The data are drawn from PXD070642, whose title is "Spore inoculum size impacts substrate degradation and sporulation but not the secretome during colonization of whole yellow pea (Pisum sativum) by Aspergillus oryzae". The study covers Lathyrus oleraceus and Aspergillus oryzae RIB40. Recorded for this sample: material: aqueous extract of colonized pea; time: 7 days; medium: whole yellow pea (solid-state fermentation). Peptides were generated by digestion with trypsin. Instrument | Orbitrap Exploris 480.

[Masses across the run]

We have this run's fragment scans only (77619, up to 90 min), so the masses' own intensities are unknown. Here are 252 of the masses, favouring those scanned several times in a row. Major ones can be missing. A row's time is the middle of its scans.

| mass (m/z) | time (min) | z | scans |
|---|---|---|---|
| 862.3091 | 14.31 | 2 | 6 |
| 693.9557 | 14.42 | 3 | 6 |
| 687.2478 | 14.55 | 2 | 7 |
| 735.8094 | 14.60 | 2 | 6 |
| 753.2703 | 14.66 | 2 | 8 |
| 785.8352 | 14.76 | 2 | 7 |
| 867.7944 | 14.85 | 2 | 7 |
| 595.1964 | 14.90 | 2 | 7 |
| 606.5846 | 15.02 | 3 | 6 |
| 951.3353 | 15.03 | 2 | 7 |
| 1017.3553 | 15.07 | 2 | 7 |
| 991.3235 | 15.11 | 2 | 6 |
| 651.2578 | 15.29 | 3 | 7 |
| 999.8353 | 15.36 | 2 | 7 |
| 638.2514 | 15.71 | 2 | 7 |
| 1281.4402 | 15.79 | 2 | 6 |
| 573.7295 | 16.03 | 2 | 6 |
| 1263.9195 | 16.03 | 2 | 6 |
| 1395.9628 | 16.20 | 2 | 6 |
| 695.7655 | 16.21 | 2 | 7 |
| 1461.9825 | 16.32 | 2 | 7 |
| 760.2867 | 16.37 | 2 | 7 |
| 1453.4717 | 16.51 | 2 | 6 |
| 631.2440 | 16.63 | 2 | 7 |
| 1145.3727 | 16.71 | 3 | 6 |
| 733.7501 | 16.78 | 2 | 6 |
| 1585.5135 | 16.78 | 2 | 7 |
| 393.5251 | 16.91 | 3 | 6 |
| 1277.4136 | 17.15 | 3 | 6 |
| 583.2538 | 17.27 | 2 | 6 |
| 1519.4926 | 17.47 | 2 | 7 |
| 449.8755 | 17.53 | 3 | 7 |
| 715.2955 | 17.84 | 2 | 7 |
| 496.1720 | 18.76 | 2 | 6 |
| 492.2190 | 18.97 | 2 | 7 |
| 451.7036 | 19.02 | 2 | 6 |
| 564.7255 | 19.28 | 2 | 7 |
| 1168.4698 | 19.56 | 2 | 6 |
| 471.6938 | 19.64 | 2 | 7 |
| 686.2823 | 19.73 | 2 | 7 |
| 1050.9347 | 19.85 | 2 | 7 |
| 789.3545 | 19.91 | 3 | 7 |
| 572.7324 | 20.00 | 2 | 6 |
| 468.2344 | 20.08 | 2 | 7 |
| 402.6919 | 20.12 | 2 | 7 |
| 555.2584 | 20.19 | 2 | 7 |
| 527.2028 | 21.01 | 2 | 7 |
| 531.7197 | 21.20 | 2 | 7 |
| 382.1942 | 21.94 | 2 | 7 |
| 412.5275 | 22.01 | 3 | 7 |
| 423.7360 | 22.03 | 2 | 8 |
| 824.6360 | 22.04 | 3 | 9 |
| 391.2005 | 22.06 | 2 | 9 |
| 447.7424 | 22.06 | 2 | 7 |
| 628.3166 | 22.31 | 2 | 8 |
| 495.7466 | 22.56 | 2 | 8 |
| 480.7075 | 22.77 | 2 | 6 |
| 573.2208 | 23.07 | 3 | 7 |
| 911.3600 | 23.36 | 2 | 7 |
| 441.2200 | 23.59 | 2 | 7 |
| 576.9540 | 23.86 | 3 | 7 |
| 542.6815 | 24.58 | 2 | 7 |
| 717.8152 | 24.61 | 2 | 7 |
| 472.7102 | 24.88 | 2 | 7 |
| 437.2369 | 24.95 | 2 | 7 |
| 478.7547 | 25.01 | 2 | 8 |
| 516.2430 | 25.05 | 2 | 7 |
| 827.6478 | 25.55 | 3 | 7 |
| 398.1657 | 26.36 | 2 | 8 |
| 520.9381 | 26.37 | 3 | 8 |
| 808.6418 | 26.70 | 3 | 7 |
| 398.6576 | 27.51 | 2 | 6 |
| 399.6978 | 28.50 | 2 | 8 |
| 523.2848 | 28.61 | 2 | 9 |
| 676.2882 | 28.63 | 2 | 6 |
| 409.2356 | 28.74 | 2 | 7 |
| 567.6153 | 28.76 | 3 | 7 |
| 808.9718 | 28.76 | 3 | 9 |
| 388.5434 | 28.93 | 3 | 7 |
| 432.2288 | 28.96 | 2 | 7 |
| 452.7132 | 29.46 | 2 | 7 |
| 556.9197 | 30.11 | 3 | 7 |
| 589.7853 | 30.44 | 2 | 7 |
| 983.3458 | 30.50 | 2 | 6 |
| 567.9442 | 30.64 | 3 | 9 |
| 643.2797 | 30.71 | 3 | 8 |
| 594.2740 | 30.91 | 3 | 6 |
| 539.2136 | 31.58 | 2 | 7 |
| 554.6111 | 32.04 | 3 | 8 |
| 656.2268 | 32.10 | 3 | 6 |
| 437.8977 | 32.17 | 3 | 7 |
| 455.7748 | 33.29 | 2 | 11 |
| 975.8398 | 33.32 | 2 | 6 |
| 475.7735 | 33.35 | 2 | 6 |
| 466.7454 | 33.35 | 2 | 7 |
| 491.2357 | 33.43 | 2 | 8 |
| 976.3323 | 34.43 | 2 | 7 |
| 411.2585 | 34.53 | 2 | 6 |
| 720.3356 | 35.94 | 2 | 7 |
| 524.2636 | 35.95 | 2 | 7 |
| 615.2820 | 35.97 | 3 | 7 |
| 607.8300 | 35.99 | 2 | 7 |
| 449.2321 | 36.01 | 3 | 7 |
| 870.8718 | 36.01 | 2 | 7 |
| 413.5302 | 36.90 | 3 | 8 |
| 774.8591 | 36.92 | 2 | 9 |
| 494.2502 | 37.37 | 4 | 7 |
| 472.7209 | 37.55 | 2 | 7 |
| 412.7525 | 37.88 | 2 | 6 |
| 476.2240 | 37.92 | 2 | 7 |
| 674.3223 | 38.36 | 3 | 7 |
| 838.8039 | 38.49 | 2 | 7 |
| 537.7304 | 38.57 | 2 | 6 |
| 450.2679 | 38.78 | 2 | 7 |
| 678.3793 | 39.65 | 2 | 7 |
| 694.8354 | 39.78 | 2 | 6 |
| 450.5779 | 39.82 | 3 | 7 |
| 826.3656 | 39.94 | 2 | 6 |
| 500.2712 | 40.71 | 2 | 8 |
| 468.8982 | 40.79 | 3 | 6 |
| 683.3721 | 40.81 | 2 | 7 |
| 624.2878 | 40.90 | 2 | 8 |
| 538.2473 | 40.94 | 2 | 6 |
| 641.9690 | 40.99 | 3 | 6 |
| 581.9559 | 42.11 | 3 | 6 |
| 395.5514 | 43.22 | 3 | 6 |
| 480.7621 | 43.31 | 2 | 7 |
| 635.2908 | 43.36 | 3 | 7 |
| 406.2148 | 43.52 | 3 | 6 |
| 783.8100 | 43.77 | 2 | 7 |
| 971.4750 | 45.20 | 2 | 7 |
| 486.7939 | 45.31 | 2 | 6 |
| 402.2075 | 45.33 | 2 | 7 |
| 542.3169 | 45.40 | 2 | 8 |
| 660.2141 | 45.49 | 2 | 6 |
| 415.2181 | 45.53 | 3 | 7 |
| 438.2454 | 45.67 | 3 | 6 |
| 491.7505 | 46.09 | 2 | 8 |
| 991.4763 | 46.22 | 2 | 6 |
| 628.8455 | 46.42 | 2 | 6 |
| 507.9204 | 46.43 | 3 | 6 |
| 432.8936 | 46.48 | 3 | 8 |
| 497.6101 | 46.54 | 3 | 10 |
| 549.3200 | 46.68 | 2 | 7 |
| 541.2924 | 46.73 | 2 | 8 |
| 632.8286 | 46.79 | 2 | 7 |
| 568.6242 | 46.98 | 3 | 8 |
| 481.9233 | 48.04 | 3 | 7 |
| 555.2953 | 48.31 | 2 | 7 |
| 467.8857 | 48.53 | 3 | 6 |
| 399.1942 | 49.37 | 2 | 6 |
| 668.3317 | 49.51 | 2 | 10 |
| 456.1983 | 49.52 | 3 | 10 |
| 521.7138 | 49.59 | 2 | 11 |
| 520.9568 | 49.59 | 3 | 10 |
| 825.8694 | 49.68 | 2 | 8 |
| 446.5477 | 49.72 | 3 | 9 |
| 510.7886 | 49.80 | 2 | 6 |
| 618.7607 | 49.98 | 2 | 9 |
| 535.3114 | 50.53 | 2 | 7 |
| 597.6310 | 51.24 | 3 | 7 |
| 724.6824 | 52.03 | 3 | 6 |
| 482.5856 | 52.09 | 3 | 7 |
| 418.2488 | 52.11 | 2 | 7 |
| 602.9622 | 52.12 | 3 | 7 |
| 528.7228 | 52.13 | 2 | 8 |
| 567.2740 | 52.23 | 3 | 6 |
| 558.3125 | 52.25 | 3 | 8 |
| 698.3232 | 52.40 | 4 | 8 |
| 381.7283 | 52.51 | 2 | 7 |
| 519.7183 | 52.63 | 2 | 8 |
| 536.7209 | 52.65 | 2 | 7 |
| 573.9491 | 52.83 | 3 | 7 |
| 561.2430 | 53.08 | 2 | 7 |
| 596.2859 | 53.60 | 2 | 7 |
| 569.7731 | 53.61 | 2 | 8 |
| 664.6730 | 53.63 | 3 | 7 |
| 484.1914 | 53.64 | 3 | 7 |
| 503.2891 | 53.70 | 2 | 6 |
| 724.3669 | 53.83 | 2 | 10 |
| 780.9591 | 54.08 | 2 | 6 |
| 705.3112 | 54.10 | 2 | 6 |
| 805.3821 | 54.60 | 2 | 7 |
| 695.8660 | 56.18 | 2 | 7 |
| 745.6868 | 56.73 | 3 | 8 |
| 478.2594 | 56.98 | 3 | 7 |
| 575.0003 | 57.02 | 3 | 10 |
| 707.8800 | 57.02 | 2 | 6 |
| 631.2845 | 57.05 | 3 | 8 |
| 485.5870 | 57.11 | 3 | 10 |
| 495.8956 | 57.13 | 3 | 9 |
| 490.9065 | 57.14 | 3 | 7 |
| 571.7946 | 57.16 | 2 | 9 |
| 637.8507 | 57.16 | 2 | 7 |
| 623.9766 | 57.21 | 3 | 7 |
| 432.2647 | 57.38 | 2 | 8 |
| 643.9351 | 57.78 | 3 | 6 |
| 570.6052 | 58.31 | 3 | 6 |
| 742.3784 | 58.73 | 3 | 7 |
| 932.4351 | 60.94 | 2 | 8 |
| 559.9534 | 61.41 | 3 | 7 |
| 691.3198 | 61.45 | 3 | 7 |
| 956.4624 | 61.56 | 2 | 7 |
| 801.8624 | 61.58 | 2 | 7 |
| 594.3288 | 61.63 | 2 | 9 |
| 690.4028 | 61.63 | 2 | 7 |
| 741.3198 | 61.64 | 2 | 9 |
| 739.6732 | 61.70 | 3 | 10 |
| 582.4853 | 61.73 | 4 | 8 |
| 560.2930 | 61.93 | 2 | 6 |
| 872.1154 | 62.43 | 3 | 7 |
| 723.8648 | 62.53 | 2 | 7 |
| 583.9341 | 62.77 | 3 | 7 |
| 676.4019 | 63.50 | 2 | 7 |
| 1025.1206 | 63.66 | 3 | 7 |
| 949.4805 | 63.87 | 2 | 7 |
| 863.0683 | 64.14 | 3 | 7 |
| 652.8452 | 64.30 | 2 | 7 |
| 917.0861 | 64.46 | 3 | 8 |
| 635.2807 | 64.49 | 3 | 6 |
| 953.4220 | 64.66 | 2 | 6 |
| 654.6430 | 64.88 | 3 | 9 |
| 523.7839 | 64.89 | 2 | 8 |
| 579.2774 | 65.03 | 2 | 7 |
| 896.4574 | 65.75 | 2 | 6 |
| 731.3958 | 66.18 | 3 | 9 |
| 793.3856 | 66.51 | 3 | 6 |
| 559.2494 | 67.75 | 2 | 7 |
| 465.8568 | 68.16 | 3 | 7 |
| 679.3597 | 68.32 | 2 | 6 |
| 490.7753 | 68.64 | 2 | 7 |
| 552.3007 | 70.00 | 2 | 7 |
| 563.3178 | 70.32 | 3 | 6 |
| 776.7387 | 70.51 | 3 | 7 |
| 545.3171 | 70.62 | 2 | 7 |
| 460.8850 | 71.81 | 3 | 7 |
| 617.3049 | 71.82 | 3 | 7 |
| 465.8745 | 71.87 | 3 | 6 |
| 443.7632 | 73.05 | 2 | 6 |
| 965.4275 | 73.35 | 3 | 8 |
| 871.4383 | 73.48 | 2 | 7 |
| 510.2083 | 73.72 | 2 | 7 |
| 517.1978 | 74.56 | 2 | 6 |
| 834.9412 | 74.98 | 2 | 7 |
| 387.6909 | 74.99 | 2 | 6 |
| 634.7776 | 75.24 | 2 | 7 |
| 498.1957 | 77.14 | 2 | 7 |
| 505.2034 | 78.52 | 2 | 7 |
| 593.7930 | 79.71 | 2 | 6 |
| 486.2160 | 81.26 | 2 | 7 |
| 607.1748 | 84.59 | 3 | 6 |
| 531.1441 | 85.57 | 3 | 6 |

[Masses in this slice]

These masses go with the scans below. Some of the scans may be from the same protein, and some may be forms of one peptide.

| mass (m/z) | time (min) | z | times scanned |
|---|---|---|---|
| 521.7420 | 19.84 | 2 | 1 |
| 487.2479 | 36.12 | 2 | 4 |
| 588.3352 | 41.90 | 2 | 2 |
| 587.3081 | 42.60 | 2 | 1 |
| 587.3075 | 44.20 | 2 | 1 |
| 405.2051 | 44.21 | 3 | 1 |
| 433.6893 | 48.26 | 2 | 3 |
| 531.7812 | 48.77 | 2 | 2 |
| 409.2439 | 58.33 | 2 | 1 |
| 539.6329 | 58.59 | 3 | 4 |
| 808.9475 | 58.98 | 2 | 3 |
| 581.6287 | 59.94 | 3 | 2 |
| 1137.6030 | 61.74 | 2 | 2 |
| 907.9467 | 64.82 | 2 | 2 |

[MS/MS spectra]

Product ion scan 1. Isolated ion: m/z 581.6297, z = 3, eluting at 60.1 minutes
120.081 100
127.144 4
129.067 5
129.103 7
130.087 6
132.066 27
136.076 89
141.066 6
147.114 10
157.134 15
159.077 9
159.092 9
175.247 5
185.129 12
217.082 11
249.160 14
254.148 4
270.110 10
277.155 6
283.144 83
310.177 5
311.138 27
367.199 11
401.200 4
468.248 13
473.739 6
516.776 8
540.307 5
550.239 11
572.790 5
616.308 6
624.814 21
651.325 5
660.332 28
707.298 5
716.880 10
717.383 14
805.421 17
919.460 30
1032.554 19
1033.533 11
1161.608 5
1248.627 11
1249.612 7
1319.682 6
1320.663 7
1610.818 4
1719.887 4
Putative IDs: {"FYLASELNSHLTGYK": "secure"}
Source protein: DNA, SC005 (AO090005000189, Q2UT26)
Identified fragments:
120.08	imm(F)
136.08	imm(Y)
283.14	a2
919.46	y8
660.33	y12^2
311.14	b2
624.81	y11^2
1032.55	y9
805.42	y7
157.13	int LA-CO
717.38	y13^2 iso1
249.16	int YL-CO
468.25	y4
185.13	int LA
367.20	y3
217.08	int SE
1248.63	y11
716.88	y13^2
147.11	y1
159.08	int AS
516.78	y9^2
129.10	y1-H2O
141.07	int AS-H2O
616.31	y11-NH3^2
130.09	y1-NH3
1319.68	y12
277.16	int YL
310.18	y2
651.33	y12-H2O^2
572.79	y10-NH3^2
1161.61	y10

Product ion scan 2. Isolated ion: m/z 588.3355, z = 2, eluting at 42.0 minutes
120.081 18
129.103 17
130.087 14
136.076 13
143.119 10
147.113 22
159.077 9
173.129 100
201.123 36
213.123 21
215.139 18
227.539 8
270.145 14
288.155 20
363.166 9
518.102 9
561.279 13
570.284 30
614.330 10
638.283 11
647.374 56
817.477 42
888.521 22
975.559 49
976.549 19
Putative IDs: {"SLSAGISTAIQK": "probable"}
Source protein: Cell wall mannoprotein 1 (AO090011000119, Q2U193)
Identified fragments:
173.13	a2
647.37	y6
975.56	y10
817.48	y8
201.12	b2
888.52	y9
147.11	y1
288.16	b3
129.10	y1-H2O
270.15	b3-H2O
130.09	y1-NH3
159.08	int SA

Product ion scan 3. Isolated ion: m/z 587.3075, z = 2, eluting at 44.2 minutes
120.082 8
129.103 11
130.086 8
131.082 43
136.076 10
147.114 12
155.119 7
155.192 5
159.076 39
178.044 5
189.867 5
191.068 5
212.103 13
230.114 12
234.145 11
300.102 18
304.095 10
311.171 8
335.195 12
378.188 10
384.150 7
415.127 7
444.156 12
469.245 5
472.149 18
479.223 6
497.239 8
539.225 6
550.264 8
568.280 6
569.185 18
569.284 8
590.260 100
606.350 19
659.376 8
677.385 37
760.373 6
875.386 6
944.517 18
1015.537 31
Putative IDs: {"SAAD(-18.01)GLASAITSK": "probable"}
Source protein: Cell wall mannoprotein 1 (AO090011000119, Q2U193)
Identified fragments:
131.08	a2
159.08	b2
677.39	y7
1015.54	y11
606.35	y6
944.52	y10
212.10	b3-H2O
335.20	y3
230.11	b3
147.11	y1
234.15	y2
129.10	y1-H2O
130.09	y1-NH3
659.38	y7-H2O
550.26	b7-H2O
497.24	b6
384.15	b5
568.28	b7
479.22	b6-H2O
469.25	a6

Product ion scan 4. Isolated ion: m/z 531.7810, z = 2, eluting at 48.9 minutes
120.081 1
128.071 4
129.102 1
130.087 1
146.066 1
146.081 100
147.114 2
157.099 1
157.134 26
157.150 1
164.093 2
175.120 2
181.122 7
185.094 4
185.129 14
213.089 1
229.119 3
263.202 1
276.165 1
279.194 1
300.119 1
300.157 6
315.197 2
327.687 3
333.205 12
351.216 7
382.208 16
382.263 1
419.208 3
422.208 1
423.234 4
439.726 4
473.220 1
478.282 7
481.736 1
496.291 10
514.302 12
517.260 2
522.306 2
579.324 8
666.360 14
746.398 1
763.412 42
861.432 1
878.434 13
Putative IDs: {"ALDPSGVFTR": "secure"}
Source protein: DNA, SC005 (AO090005000189, Q2UT26)
Identified fragments:
763.41	y7
157.13	a2
382.21	y7^2
666.36	y6
185.13	b2
878.43	y8
579.32	y5
300.16	b3
185.09	int PS
423.23	y3
439.73	y8^2
229.12	int LD
175.12	y1
522.31	y4
213.09	int DP
120.08	imm(F)
129.10	int GV-CO
300.12	int DPS
157.10	int GV
276.17	y2

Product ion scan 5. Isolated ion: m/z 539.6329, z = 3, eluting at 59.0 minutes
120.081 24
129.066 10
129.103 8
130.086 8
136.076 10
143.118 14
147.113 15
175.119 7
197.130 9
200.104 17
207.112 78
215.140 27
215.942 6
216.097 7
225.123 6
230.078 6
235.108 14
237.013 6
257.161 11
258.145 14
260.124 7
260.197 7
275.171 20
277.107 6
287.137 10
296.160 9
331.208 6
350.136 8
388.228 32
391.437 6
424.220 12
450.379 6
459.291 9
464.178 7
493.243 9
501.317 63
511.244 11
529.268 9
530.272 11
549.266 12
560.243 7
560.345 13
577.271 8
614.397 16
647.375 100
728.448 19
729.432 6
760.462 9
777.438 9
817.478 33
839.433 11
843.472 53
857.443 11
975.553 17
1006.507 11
Against scan 2, this peptide measures about 441.22 Da heavier. Recurring here: scan 2's y1, y6, y8 and y10.
Putative IDs: {"EIAQSLSAGISTAIQK": "secure"}
Source protein: Cell wall mannoprotein 1 (AO090011000119, Q2U193)
Identified fragments:
647.38	y6
817.48	y8
215.14	a2
275.17	y2
975.55	y10
147.11	y1
258.15	y2-NH3
560.35	y5
424.22	b4-H2O
857.44	b9
511.24	b5-H2O
839.43	b9-H2O
257.16	y2-H2O
287.14	int AQS
459.29	y4
529.27	b5
296.16	b3-H2O
760.46	y7
129.10	y1-H2O
130.09	y1-NH3
216.10	int SAG
260.12	int STA
225.12	b2-H2O

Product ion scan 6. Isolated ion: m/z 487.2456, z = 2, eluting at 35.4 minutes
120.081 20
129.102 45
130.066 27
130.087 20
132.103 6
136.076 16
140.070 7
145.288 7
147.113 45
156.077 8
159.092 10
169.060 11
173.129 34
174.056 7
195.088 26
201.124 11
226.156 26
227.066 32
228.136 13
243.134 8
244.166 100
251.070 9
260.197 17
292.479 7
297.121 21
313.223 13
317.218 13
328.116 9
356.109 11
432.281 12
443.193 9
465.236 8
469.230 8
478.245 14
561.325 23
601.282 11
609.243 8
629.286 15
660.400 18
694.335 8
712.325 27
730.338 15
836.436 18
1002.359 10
Putative IDs: {"HGTFWTPK": "secure"}
Source protein: DNA, SC005 (AO090005000189, Q2UT26)
Identified fragments:
244.17	y2
129.10	y1-H2O
147.11	y1
712.33	b6-H2O
226.16	y2-H2O
195.09	b2
130.09	y1-NH3
120.08	imm(F)
836.44	y7
629.29	b5
730.34	b6
478.25	parent-H2O^2
159.09	imm(W)

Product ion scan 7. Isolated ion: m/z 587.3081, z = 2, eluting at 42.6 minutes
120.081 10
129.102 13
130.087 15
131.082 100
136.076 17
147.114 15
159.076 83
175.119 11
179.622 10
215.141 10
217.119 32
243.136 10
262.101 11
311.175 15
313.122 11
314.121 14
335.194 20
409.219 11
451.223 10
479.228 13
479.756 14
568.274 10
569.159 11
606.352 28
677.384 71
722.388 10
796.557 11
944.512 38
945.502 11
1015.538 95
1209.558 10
The same precursor as scan 3, but 2 min earlier. The peaks in common include scan 3's b2, b7, y1, y3, y6, y7, y10 and y11.
Putative IDs: {"SAAD(-18.01)GLASAITSK": "probable"}
Source protein: Cell wall mannoprotein 1 (AO090011000119, Q2U193)
Identified fragments:
131.08	a2
1015.54	y11
159.08	b2
677.38	y7
944.51	y10
217.12	y2-NH3
606.35	y6
335.19	y3
130.09	y1-NH3
147.11	y1
479.23	b6-H2O
129.10	y1-H2O
568.27	b7
215.14	int IT

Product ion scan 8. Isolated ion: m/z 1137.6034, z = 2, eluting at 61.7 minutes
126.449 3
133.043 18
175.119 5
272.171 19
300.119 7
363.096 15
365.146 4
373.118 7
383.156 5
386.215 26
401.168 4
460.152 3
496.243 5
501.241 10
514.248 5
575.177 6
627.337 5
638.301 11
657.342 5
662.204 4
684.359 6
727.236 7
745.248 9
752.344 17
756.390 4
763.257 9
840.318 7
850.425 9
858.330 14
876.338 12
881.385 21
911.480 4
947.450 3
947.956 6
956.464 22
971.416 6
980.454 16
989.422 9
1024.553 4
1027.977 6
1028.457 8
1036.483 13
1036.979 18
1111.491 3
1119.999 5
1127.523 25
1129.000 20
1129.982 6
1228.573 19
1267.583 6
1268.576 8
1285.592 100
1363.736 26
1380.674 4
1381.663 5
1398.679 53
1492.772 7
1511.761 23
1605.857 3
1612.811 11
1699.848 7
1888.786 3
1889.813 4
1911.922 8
Putative IDs: {"INPSSGLLEPQTPLAVSPGSGPR": "probable"}
Source protein: DNA, SC005 (AO090005000189, Q2UT26)
Identified fragments:
1363.74	y14
272.17	y2
1492.77	y15
175.12	y1
911.48	b9
1605.86	y16
Looks chimeric with: SDC(+57.02)PDSTLLGTFVENHDNPR (2+, m/z 1137.51): b3 363.10, y3 386.22, b4 460.15, y4 501.24, b5 575.18, y5 638.30, b6 662.20, y6 752.34, b7 763.26, b8 876.34, y7 881.39, y8 980.45, b9 989.42, y9 1127.52, y10 1228.57, y11 1285.59, y12 1398.68, y13 1511.76, y14 1612.81, y15 1699.85, y17 1911.92

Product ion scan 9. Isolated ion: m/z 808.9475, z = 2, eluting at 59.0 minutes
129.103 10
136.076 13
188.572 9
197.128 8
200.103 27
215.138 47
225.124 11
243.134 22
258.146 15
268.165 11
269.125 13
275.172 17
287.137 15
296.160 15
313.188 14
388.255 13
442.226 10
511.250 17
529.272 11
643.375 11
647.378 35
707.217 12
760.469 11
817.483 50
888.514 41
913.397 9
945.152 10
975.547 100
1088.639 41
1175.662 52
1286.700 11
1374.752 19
The same neutral mass as scan 5, at another charge and at about the same time. Shared peaks include that scan's b5, y2, y6, y7, y8 and y10.
Putative IDs: {"EIAQSLSAGISTAIQK": "secure"}
Source protein: Cell wall mannoprotein 1 (AO090011000119, Q2U193)
Identified fragments:
975.55	y10
1175.66	y12
817.48	y8
215.14	a2
1088.64	y11
888.51	y9
647.38	y6
200.10	int AQ
243.13	b2
1374.75	y14
511.25	b5-H2O
275.17	y2
296.16	b3-H2O
287.14	int AQS
258.15	y2-NH3
313.19	int IAQ
388.26	y3
269.13	int AQS-H2O
529.27	b5
1286.70	y13-NH3
225.12	b2-H2O
760.47	y7
442.23	b4
129.10	y1-H2O

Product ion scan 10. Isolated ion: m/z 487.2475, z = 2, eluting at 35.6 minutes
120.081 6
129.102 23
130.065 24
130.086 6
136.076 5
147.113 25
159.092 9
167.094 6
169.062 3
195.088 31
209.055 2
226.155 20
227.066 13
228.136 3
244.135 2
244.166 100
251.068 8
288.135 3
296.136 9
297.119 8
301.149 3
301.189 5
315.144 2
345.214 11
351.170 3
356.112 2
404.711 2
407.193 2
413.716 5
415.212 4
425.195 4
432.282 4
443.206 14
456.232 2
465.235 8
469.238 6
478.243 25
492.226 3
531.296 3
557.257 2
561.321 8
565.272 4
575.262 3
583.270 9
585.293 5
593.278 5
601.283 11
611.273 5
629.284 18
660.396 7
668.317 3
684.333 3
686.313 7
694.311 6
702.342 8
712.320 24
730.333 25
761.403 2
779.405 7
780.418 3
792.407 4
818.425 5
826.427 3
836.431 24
Same precursor as scan 6 and at about the same time. Shared peaks include scan 6's b2, b5, b6, y1, y2 and y7.
Putative IDs: {"HGTFWTPK": "secure"}
Source protein: DNA, SC005 (AO090005000189, Q2UT26)
Identified fragments:
244.17	y2
195.09	b2
147.11	y1
730.33	b6
478.24	parent-H2O^2
836.43	y7
712.32	b6-H2O
129.10	y1-H2O
226.16	y2-H2O
629.28	b5
443.21	b4
345.21	y3
159.09	imm(W)
296.14	b3
702.34	a6
779.41	y6
167.09	a2
120.08	imm(F)
130.09	y1-NH3
818.43	y7-H2O
611.27	b5-H2O
425.20	b4-H2O
415.21	a4
288.14	int WT
531.30	y4
492.23	int GTFW
315.14	b5^2
761.40	y6-H2O

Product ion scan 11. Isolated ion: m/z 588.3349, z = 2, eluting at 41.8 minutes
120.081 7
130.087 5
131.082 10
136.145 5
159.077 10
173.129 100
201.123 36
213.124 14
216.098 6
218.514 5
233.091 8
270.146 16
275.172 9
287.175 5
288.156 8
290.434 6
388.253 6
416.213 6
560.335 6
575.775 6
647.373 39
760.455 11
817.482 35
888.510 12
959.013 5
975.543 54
Same precursor as scan 2 and at about the same time. The peaks in common include scan 2's b2, b3, y6, y8, y9 and y10.
Putative IDs: {"SLSAGISTAIQK": "secure"}
Source protein: Cell wall mannoprotein 1 (AO090011000119, Q2U193)
Identified fragments:
173.13	a2
975.54	y10
647.37	y6
201.12	b2
817.48	y8
270.15	b3-H2O
888.51	y9
760.46	y7
159.08	int SA
131.08	int SA-CO
275.17	y2
288.16	b3
388.25	y3
560.34	y5
216.10	int SAG
416.21	b5
130.09	y1-NH3

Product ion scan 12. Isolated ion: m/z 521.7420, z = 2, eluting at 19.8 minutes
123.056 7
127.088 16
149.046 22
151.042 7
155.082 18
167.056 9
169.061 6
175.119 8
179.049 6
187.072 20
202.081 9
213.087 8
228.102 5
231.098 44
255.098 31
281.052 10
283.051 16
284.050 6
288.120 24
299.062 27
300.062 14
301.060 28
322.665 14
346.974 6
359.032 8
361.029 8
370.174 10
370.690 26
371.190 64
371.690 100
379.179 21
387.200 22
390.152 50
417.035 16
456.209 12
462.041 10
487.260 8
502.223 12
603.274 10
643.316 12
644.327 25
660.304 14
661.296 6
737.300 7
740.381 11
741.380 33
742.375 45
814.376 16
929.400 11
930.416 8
Putative IDs: {"LDGPGTDPDR": "probable"}
Source protein: DNA, SC005 (AO090005000189, Q2UT26)
Identified fragments:
387.20	y3
379.18	y7^2
814.38	y8
660.30	y6
502.22	y4
929.40	y9
370.17	y3-NH3
603.27	y5
175.12	y1

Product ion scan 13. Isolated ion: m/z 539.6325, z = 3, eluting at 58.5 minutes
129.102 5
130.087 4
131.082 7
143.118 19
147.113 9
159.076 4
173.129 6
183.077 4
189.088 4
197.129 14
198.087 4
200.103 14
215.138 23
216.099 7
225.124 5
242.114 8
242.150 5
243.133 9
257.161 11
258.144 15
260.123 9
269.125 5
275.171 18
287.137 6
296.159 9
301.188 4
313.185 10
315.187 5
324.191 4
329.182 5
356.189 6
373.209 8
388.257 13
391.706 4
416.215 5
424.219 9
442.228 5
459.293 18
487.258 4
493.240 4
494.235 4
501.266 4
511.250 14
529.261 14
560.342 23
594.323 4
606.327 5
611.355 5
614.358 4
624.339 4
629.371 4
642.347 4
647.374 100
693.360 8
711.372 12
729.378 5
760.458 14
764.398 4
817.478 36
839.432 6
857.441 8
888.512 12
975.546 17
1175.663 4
Same precursor as scan 5 and at about the same time. Recurring here: scan 5's y1, y2, y4, y5, y6, y7, y8 and y10.
Putative IDs: {"EIAQSLSAGISTAIQK": "secure"}
Source protein: Cell wall mannoprotein 1 (AO090011000119, Q2U193)
Identified fragments:
647.37	y6
817.48	y8
215.14	a2
560.34	y5
459.29	y4
275.17	y2
975.55	y10
258.14	y2-NH3
760.46	y7
200.10	int AQ
529.26	b5
511.25	b5-H2O
388.26	y3
711.37	b7-H2O
888.51	y9
257.16	y2-H2O
313.19	int IAQ
260.12	int STA
424.22	b4-H2O
296.16	b3-H2O
243.13	b2
147.11	y1
242.11	int STA-H2O
857.44	b9
373.21	int ISTA
216.10	int QS
131.08	int SA-CO
839.43	b9-H2O
287.14	int AQS
269.13	int AQS-H2O
242.15	int IQ
442.23	b4
416.22	int QSLS
129.10	y1-H2O
315.19	y6-H2O^2
225.12	b2-H2O
329.18	int QSL
729.38	b7
189.09	int ST
501.27	a5
159.08	int SA
324.19	y6^2
624.34	b6-H2O
642.35	b6
130.09	y1-NH3
198.09	int QS-H2O
1175.66	y12

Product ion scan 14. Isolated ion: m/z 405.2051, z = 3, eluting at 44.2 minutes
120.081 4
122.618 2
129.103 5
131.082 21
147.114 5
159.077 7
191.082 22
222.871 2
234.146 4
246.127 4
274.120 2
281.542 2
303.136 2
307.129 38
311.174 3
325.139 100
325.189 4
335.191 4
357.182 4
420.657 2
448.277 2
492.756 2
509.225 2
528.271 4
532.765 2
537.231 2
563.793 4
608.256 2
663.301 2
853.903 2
Compared with scan 7, this peptide measures about 39.99 Da heavier. Shared peaks include scan 7's b2, y1 and y3. Moved by the same mass: that scan's b7 to 608.26.
Putative IDs: {"SAADGLASAITSK and a sodium ion in place of a proton (+21.982 Da), position not fixed by the fragments": "probable"}
Source protein: Cell wall mannoprotein 1 (AO090011000119, Q2U193)
Identified fragments:
131.08	a2
159.08	b2
129.10	y1-H2O
147.11	y1
234.15	y2
528.27	y11^2
335.19	y3
563.79	y12^2
537.23	b6
492.76	y10^2
448.28	y4
608.26	b7

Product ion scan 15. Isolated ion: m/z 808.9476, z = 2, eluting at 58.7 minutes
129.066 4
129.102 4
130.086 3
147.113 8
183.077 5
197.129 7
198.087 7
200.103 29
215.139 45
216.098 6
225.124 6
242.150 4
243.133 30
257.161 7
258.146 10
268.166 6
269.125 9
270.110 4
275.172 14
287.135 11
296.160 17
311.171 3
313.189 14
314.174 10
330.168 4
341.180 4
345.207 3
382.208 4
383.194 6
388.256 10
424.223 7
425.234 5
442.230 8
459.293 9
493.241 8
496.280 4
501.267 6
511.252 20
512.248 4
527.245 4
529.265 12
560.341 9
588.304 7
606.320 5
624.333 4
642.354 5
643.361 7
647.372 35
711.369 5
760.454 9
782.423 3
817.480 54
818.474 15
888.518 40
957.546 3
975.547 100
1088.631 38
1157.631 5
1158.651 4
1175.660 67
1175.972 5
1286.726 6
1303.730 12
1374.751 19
Same precursor as scan 9 and at about the same time. Recurring here: that scan's y6, y7, y8, y9, y10, y11, y12 and y14.
Putative IDs: {"EIAQSLSAGISTAIQK": "secure"}
Source protein: Cell wall mannoprotein 1 (AO090011000119, Q2U193)
Identified fragments:
975.55	y10
1175.66	y12
817.48	y8
215.14	a2
888.52	y9
1088.63	y11
647.37	y6
243.13	b2
200.10	int AQ
511.25	b5-H2O
1374.75	y14
296.16	b3-H2O
313.19	int IAQ
275.17	y2
1303.73	y13
529.27	b5
287.14	int AQS
314.17	b3
388.26	y3
258.15	y2-NH3
459.29	y4
760.45	y7
560.34	y5
269.13	int AQS-H2O
147.11	y1
442.23	b4
424.22	b4-H2O
198.09	int QS-H2O
643.36	y13-H2O^2
257.16	y2-H2O
216.10	int QS
501.27	a5
225.12	b2-H2O
642.35	b6
711.37	b7-H2O
1158.65	y12-NH3
624.33	b6-H2O
129.07	int AG
129.10	y1-H2O
242.15	int IQ
130.09	y1-NH3
957.55	y10-H2O

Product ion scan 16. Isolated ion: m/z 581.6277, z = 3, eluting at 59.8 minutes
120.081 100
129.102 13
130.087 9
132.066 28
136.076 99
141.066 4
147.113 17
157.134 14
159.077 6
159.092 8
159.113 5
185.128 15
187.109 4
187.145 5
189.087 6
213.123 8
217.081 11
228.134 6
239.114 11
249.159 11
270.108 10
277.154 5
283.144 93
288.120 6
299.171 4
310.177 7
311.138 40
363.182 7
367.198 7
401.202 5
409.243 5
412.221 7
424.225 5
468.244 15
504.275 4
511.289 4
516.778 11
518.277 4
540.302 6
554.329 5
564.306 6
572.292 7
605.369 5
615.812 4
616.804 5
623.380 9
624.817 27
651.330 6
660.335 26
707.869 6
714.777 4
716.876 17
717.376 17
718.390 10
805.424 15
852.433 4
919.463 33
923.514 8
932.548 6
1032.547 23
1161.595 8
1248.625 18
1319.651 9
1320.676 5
The same precursor as scan 1 and at about the same time. Shared peaks include scan 1's y8, y9, y9^2, y10, y11, y11^2, y12^2 and y13^2.
Putative IDs: {"FYLASELNSHLTGYK": "secure"}
Source protein: DNA, SC005 (AO090005000189, Q2UT26)
Identified fragments:
120.08	imm(F)
136.08	imm(Y)
283.14	a2
311.14	b2
919.46	y8
624.82	y11^2
660.34	y12^2
1032.55	y9
1248.63	y11
147.11	y1
717.38	y13^2 iso1
716.88	y13^2
805.42	y7
185.13	int LA
468.24	y4
157.13	int LA-CO
129.10	y1-H2O
217.08	int SE
249.16	int YL-CO
516.78	y9^2
270.11	int ASE-H2O
718.39	y6
1319.65	y12
130.09	y1-NH3
1161.60	y10
310.18	y2
572.29	y10-H2O^2
367.20	y3
651.33	y12-H2O^2
288.12	int ASE
159.08	int AS
564.31	y5-NH3
228.13	int LN
707.87	y13-H2O^2
189.09	int SE-CO
277.15	int YL
424.23	b3
401.20	int LASE
615.81	y11-H2O^2
141.07	int AS-H2O

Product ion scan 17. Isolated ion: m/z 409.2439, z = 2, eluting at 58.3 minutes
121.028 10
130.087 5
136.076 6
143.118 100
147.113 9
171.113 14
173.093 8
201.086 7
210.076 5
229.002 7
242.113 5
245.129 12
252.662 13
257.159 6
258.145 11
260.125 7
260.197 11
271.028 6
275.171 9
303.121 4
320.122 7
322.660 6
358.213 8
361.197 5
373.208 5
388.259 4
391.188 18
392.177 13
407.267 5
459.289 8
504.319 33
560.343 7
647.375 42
Compared with scan 11, the neutral mass is about 358.18 Da lighter. Recurring here: that scan's y2, y3, y5 and y6. Shifted by that mass: scan 11's y8 to 459.29 (y4 here).
Putative IDs: {"GISTAIQK": "secure"}
Source protein: Cell wall mannoprotein 1 (AO090011000119, Q2U193)
Identified fragments:
143.12	a2
647.38	y6
171.11	b2
258.15	b3
275.17	y2
147.11	y1
173.09	int TA
459.29	y4
560.34	y5
260.13	int STA
257.16	y2-H2O
130.09	y1-NH3
373.21	int ISTA
242.11	int STA-H2O
388.26	y3

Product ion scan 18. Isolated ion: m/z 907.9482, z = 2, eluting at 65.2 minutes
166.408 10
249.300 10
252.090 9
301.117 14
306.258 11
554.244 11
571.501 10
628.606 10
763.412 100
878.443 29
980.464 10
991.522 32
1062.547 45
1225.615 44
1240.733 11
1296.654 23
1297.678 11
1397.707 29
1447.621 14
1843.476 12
Putative IDs: {"SGSSVTAYALDPSGVFTR": "probable"}
Source protein: DNA, SC005 (AO090005000189, Q2UT26)
Identified fragments:
763.41	y7
1062.55	y10
1225.62	y11
991.52	y9
1397.71	y13
878.44	y8
1296.65	y12
301.12	b4-H2O

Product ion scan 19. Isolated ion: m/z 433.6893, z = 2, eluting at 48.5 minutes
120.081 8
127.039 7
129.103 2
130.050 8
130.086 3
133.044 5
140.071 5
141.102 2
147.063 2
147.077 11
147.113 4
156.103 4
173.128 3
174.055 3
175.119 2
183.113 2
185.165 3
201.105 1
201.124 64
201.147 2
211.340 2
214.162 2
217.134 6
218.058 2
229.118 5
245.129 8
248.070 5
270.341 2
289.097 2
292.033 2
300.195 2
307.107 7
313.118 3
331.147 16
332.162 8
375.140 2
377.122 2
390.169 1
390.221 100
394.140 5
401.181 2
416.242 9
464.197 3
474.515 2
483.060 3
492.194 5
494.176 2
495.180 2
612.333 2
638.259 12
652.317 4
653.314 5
Putative IDs: no reliable match

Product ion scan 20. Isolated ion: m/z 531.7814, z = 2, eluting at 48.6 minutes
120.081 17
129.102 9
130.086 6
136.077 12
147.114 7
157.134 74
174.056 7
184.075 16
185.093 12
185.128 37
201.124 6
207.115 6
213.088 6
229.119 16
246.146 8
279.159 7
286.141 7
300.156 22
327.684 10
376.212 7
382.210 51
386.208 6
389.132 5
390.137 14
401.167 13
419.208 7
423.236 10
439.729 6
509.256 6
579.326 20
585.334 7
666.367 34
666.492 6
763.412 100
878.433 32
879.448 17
Same precursor as scan 4 and at about the same time. The peaks in common include scan 4's b3, y3, y5, y6, y7, y7^2, y8 and y8^2.
Putative IDs: {"ALDPSGVFTR": "secure"}
Source protein: DNA, SC005 (AO090005000189, Q2UT26)
Identified fragments:
763.41	y7
157.13	a2
382.21	y7^2
185.13	b2
666.37	y6
878.43	y8
300.16	b3
579.33	y5
120.08	imm(F)
229.12	int LD
185.09	int PS
423.24	y3
213.09	int DP
439.73	y8^2
201.12	int LD-CO

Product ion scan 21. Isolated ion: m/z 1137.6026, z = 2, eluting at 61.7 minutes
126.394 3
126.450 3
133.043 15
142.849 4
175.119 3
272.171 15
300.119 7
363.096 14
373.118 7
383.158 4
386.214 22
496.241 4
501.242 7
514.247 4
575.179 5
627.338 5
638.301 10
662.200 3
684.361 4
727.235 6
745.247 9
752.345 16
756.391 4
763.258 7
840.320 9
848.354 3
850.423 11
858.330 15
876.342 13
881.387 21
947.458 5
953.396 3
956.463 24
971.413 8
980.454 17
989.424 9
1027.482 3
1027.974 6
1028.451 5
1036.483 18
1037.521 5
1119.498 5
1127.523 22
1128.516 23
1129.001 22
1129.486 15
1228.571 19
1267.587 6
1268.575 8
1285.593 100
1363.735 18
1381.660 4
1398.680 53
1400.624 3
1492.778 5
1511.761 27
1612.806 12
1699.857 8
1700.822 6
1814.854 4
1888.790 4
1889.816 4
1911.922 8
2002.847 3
Same precursor as scan 8 and at about the same time. The peaks in common include scan 8's y1, y2, y14 and y15.
Putative IDs: {"INPSSGLLEPQTPLAVSPGSGPR": "uncertain"}
Source protein: DNA, SC005 (AO090005000189, Q2UT26), if the peptide is right
Identified fragments:
1363.74	y14
272.17	y2
1492.78	y15
756.39	y8
175.12	y1
Looks chimeric with: SDC(+57.02)PDSTLLGTFVENHDNPR (2+, m/z 1137.51): b3 363.10, y3 386.21, y4 501.24, b5 575.18, y5 638.30, y6 752.35, b7 763.26, b8 876.34, y7 881.39, y8 980.45, b9 989.42, y9 1127.52, y10 1228.57, y11 1285.59, y12 1398.68, y13 1511.76, y14 1612.81, y16 1814.85, b17 1888.79, y17 1911.92, b18 2002.85

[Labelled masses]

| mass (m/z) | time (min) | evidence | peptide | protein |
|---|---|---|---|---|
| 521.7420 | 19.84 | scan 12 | LDGPGTDPDR | DNA, SC005 (Q2UT26) |
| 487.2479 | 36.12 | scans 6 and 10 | HGTFWTPK | DNA, SC005 (Q2UT26) |
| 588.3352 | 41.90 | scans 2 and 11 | SLSAGISTAIQK | Cell wall mannoprotein 1 (Q2U193) |
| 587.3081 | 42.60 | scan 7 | SAAD(-18.01)GLASAITSK | Cell wall mannoprotein 1 (Q2U193) |
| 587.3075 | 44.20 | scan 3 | SAAD(-18.01)GLASAITSK | Cell wall mannoprotein 1 (Q2U193) |
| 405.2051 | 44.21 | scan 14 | SAADGLASAITSK + a sodium ion in place of a proton (+21.982 Da) (site open) | Cell wall mannoprotein 1 (Q2U193) |
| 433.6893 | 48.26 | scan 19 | unknown | - |
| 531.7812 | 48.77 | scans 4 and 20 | ALDPSGVFTR | DNA, SC005 (Q2UT26) |
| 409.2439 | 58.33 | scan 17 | GISTAIQK | Cell wall mannoprotein 1 (Q2U193) |
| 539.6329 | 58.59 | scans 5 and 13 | EIAQSLSAGISTAIQK | Cell wall mannoprotein 1 (Q2U193) |
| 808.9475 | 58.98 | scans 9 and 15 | EIAQSLSAGISTAIQK | Cell wall mannoprotein 1 (Q2U193) |
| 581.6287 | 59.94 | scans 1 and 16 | FYLASELNSHLTGYK | DNA, SC005 (Q2UT26) |
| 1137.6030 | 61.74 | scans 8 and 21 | INPSSGLLEPQTPLAVSPGSGPR | DNA, SC005 (Q2UT26) |
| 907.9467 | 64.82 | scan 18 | SGSSVTAYALDPSGVFTR | DNA, SC005 (Q2UT26) |

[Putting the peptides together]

- Scans 1, 4, 6, 8, 10, 12, 16, 18 and 20: 6 peptides of DNA, SC005 (AO090005000189, Q2UT26). These scans cover residues 8-25, 33-42, 75-105 and 117-131 of its 179 residues. Scan 21 may belong here too.
- Scans 2, 3, 5, 7, 9, 11, 13, 14, 15 and 17: 4 peptides of Cell wall mannoprotein 1 (AO090011000119, Q2U193). These scans cover residues 132-144 and 151-166 of its 273 residues.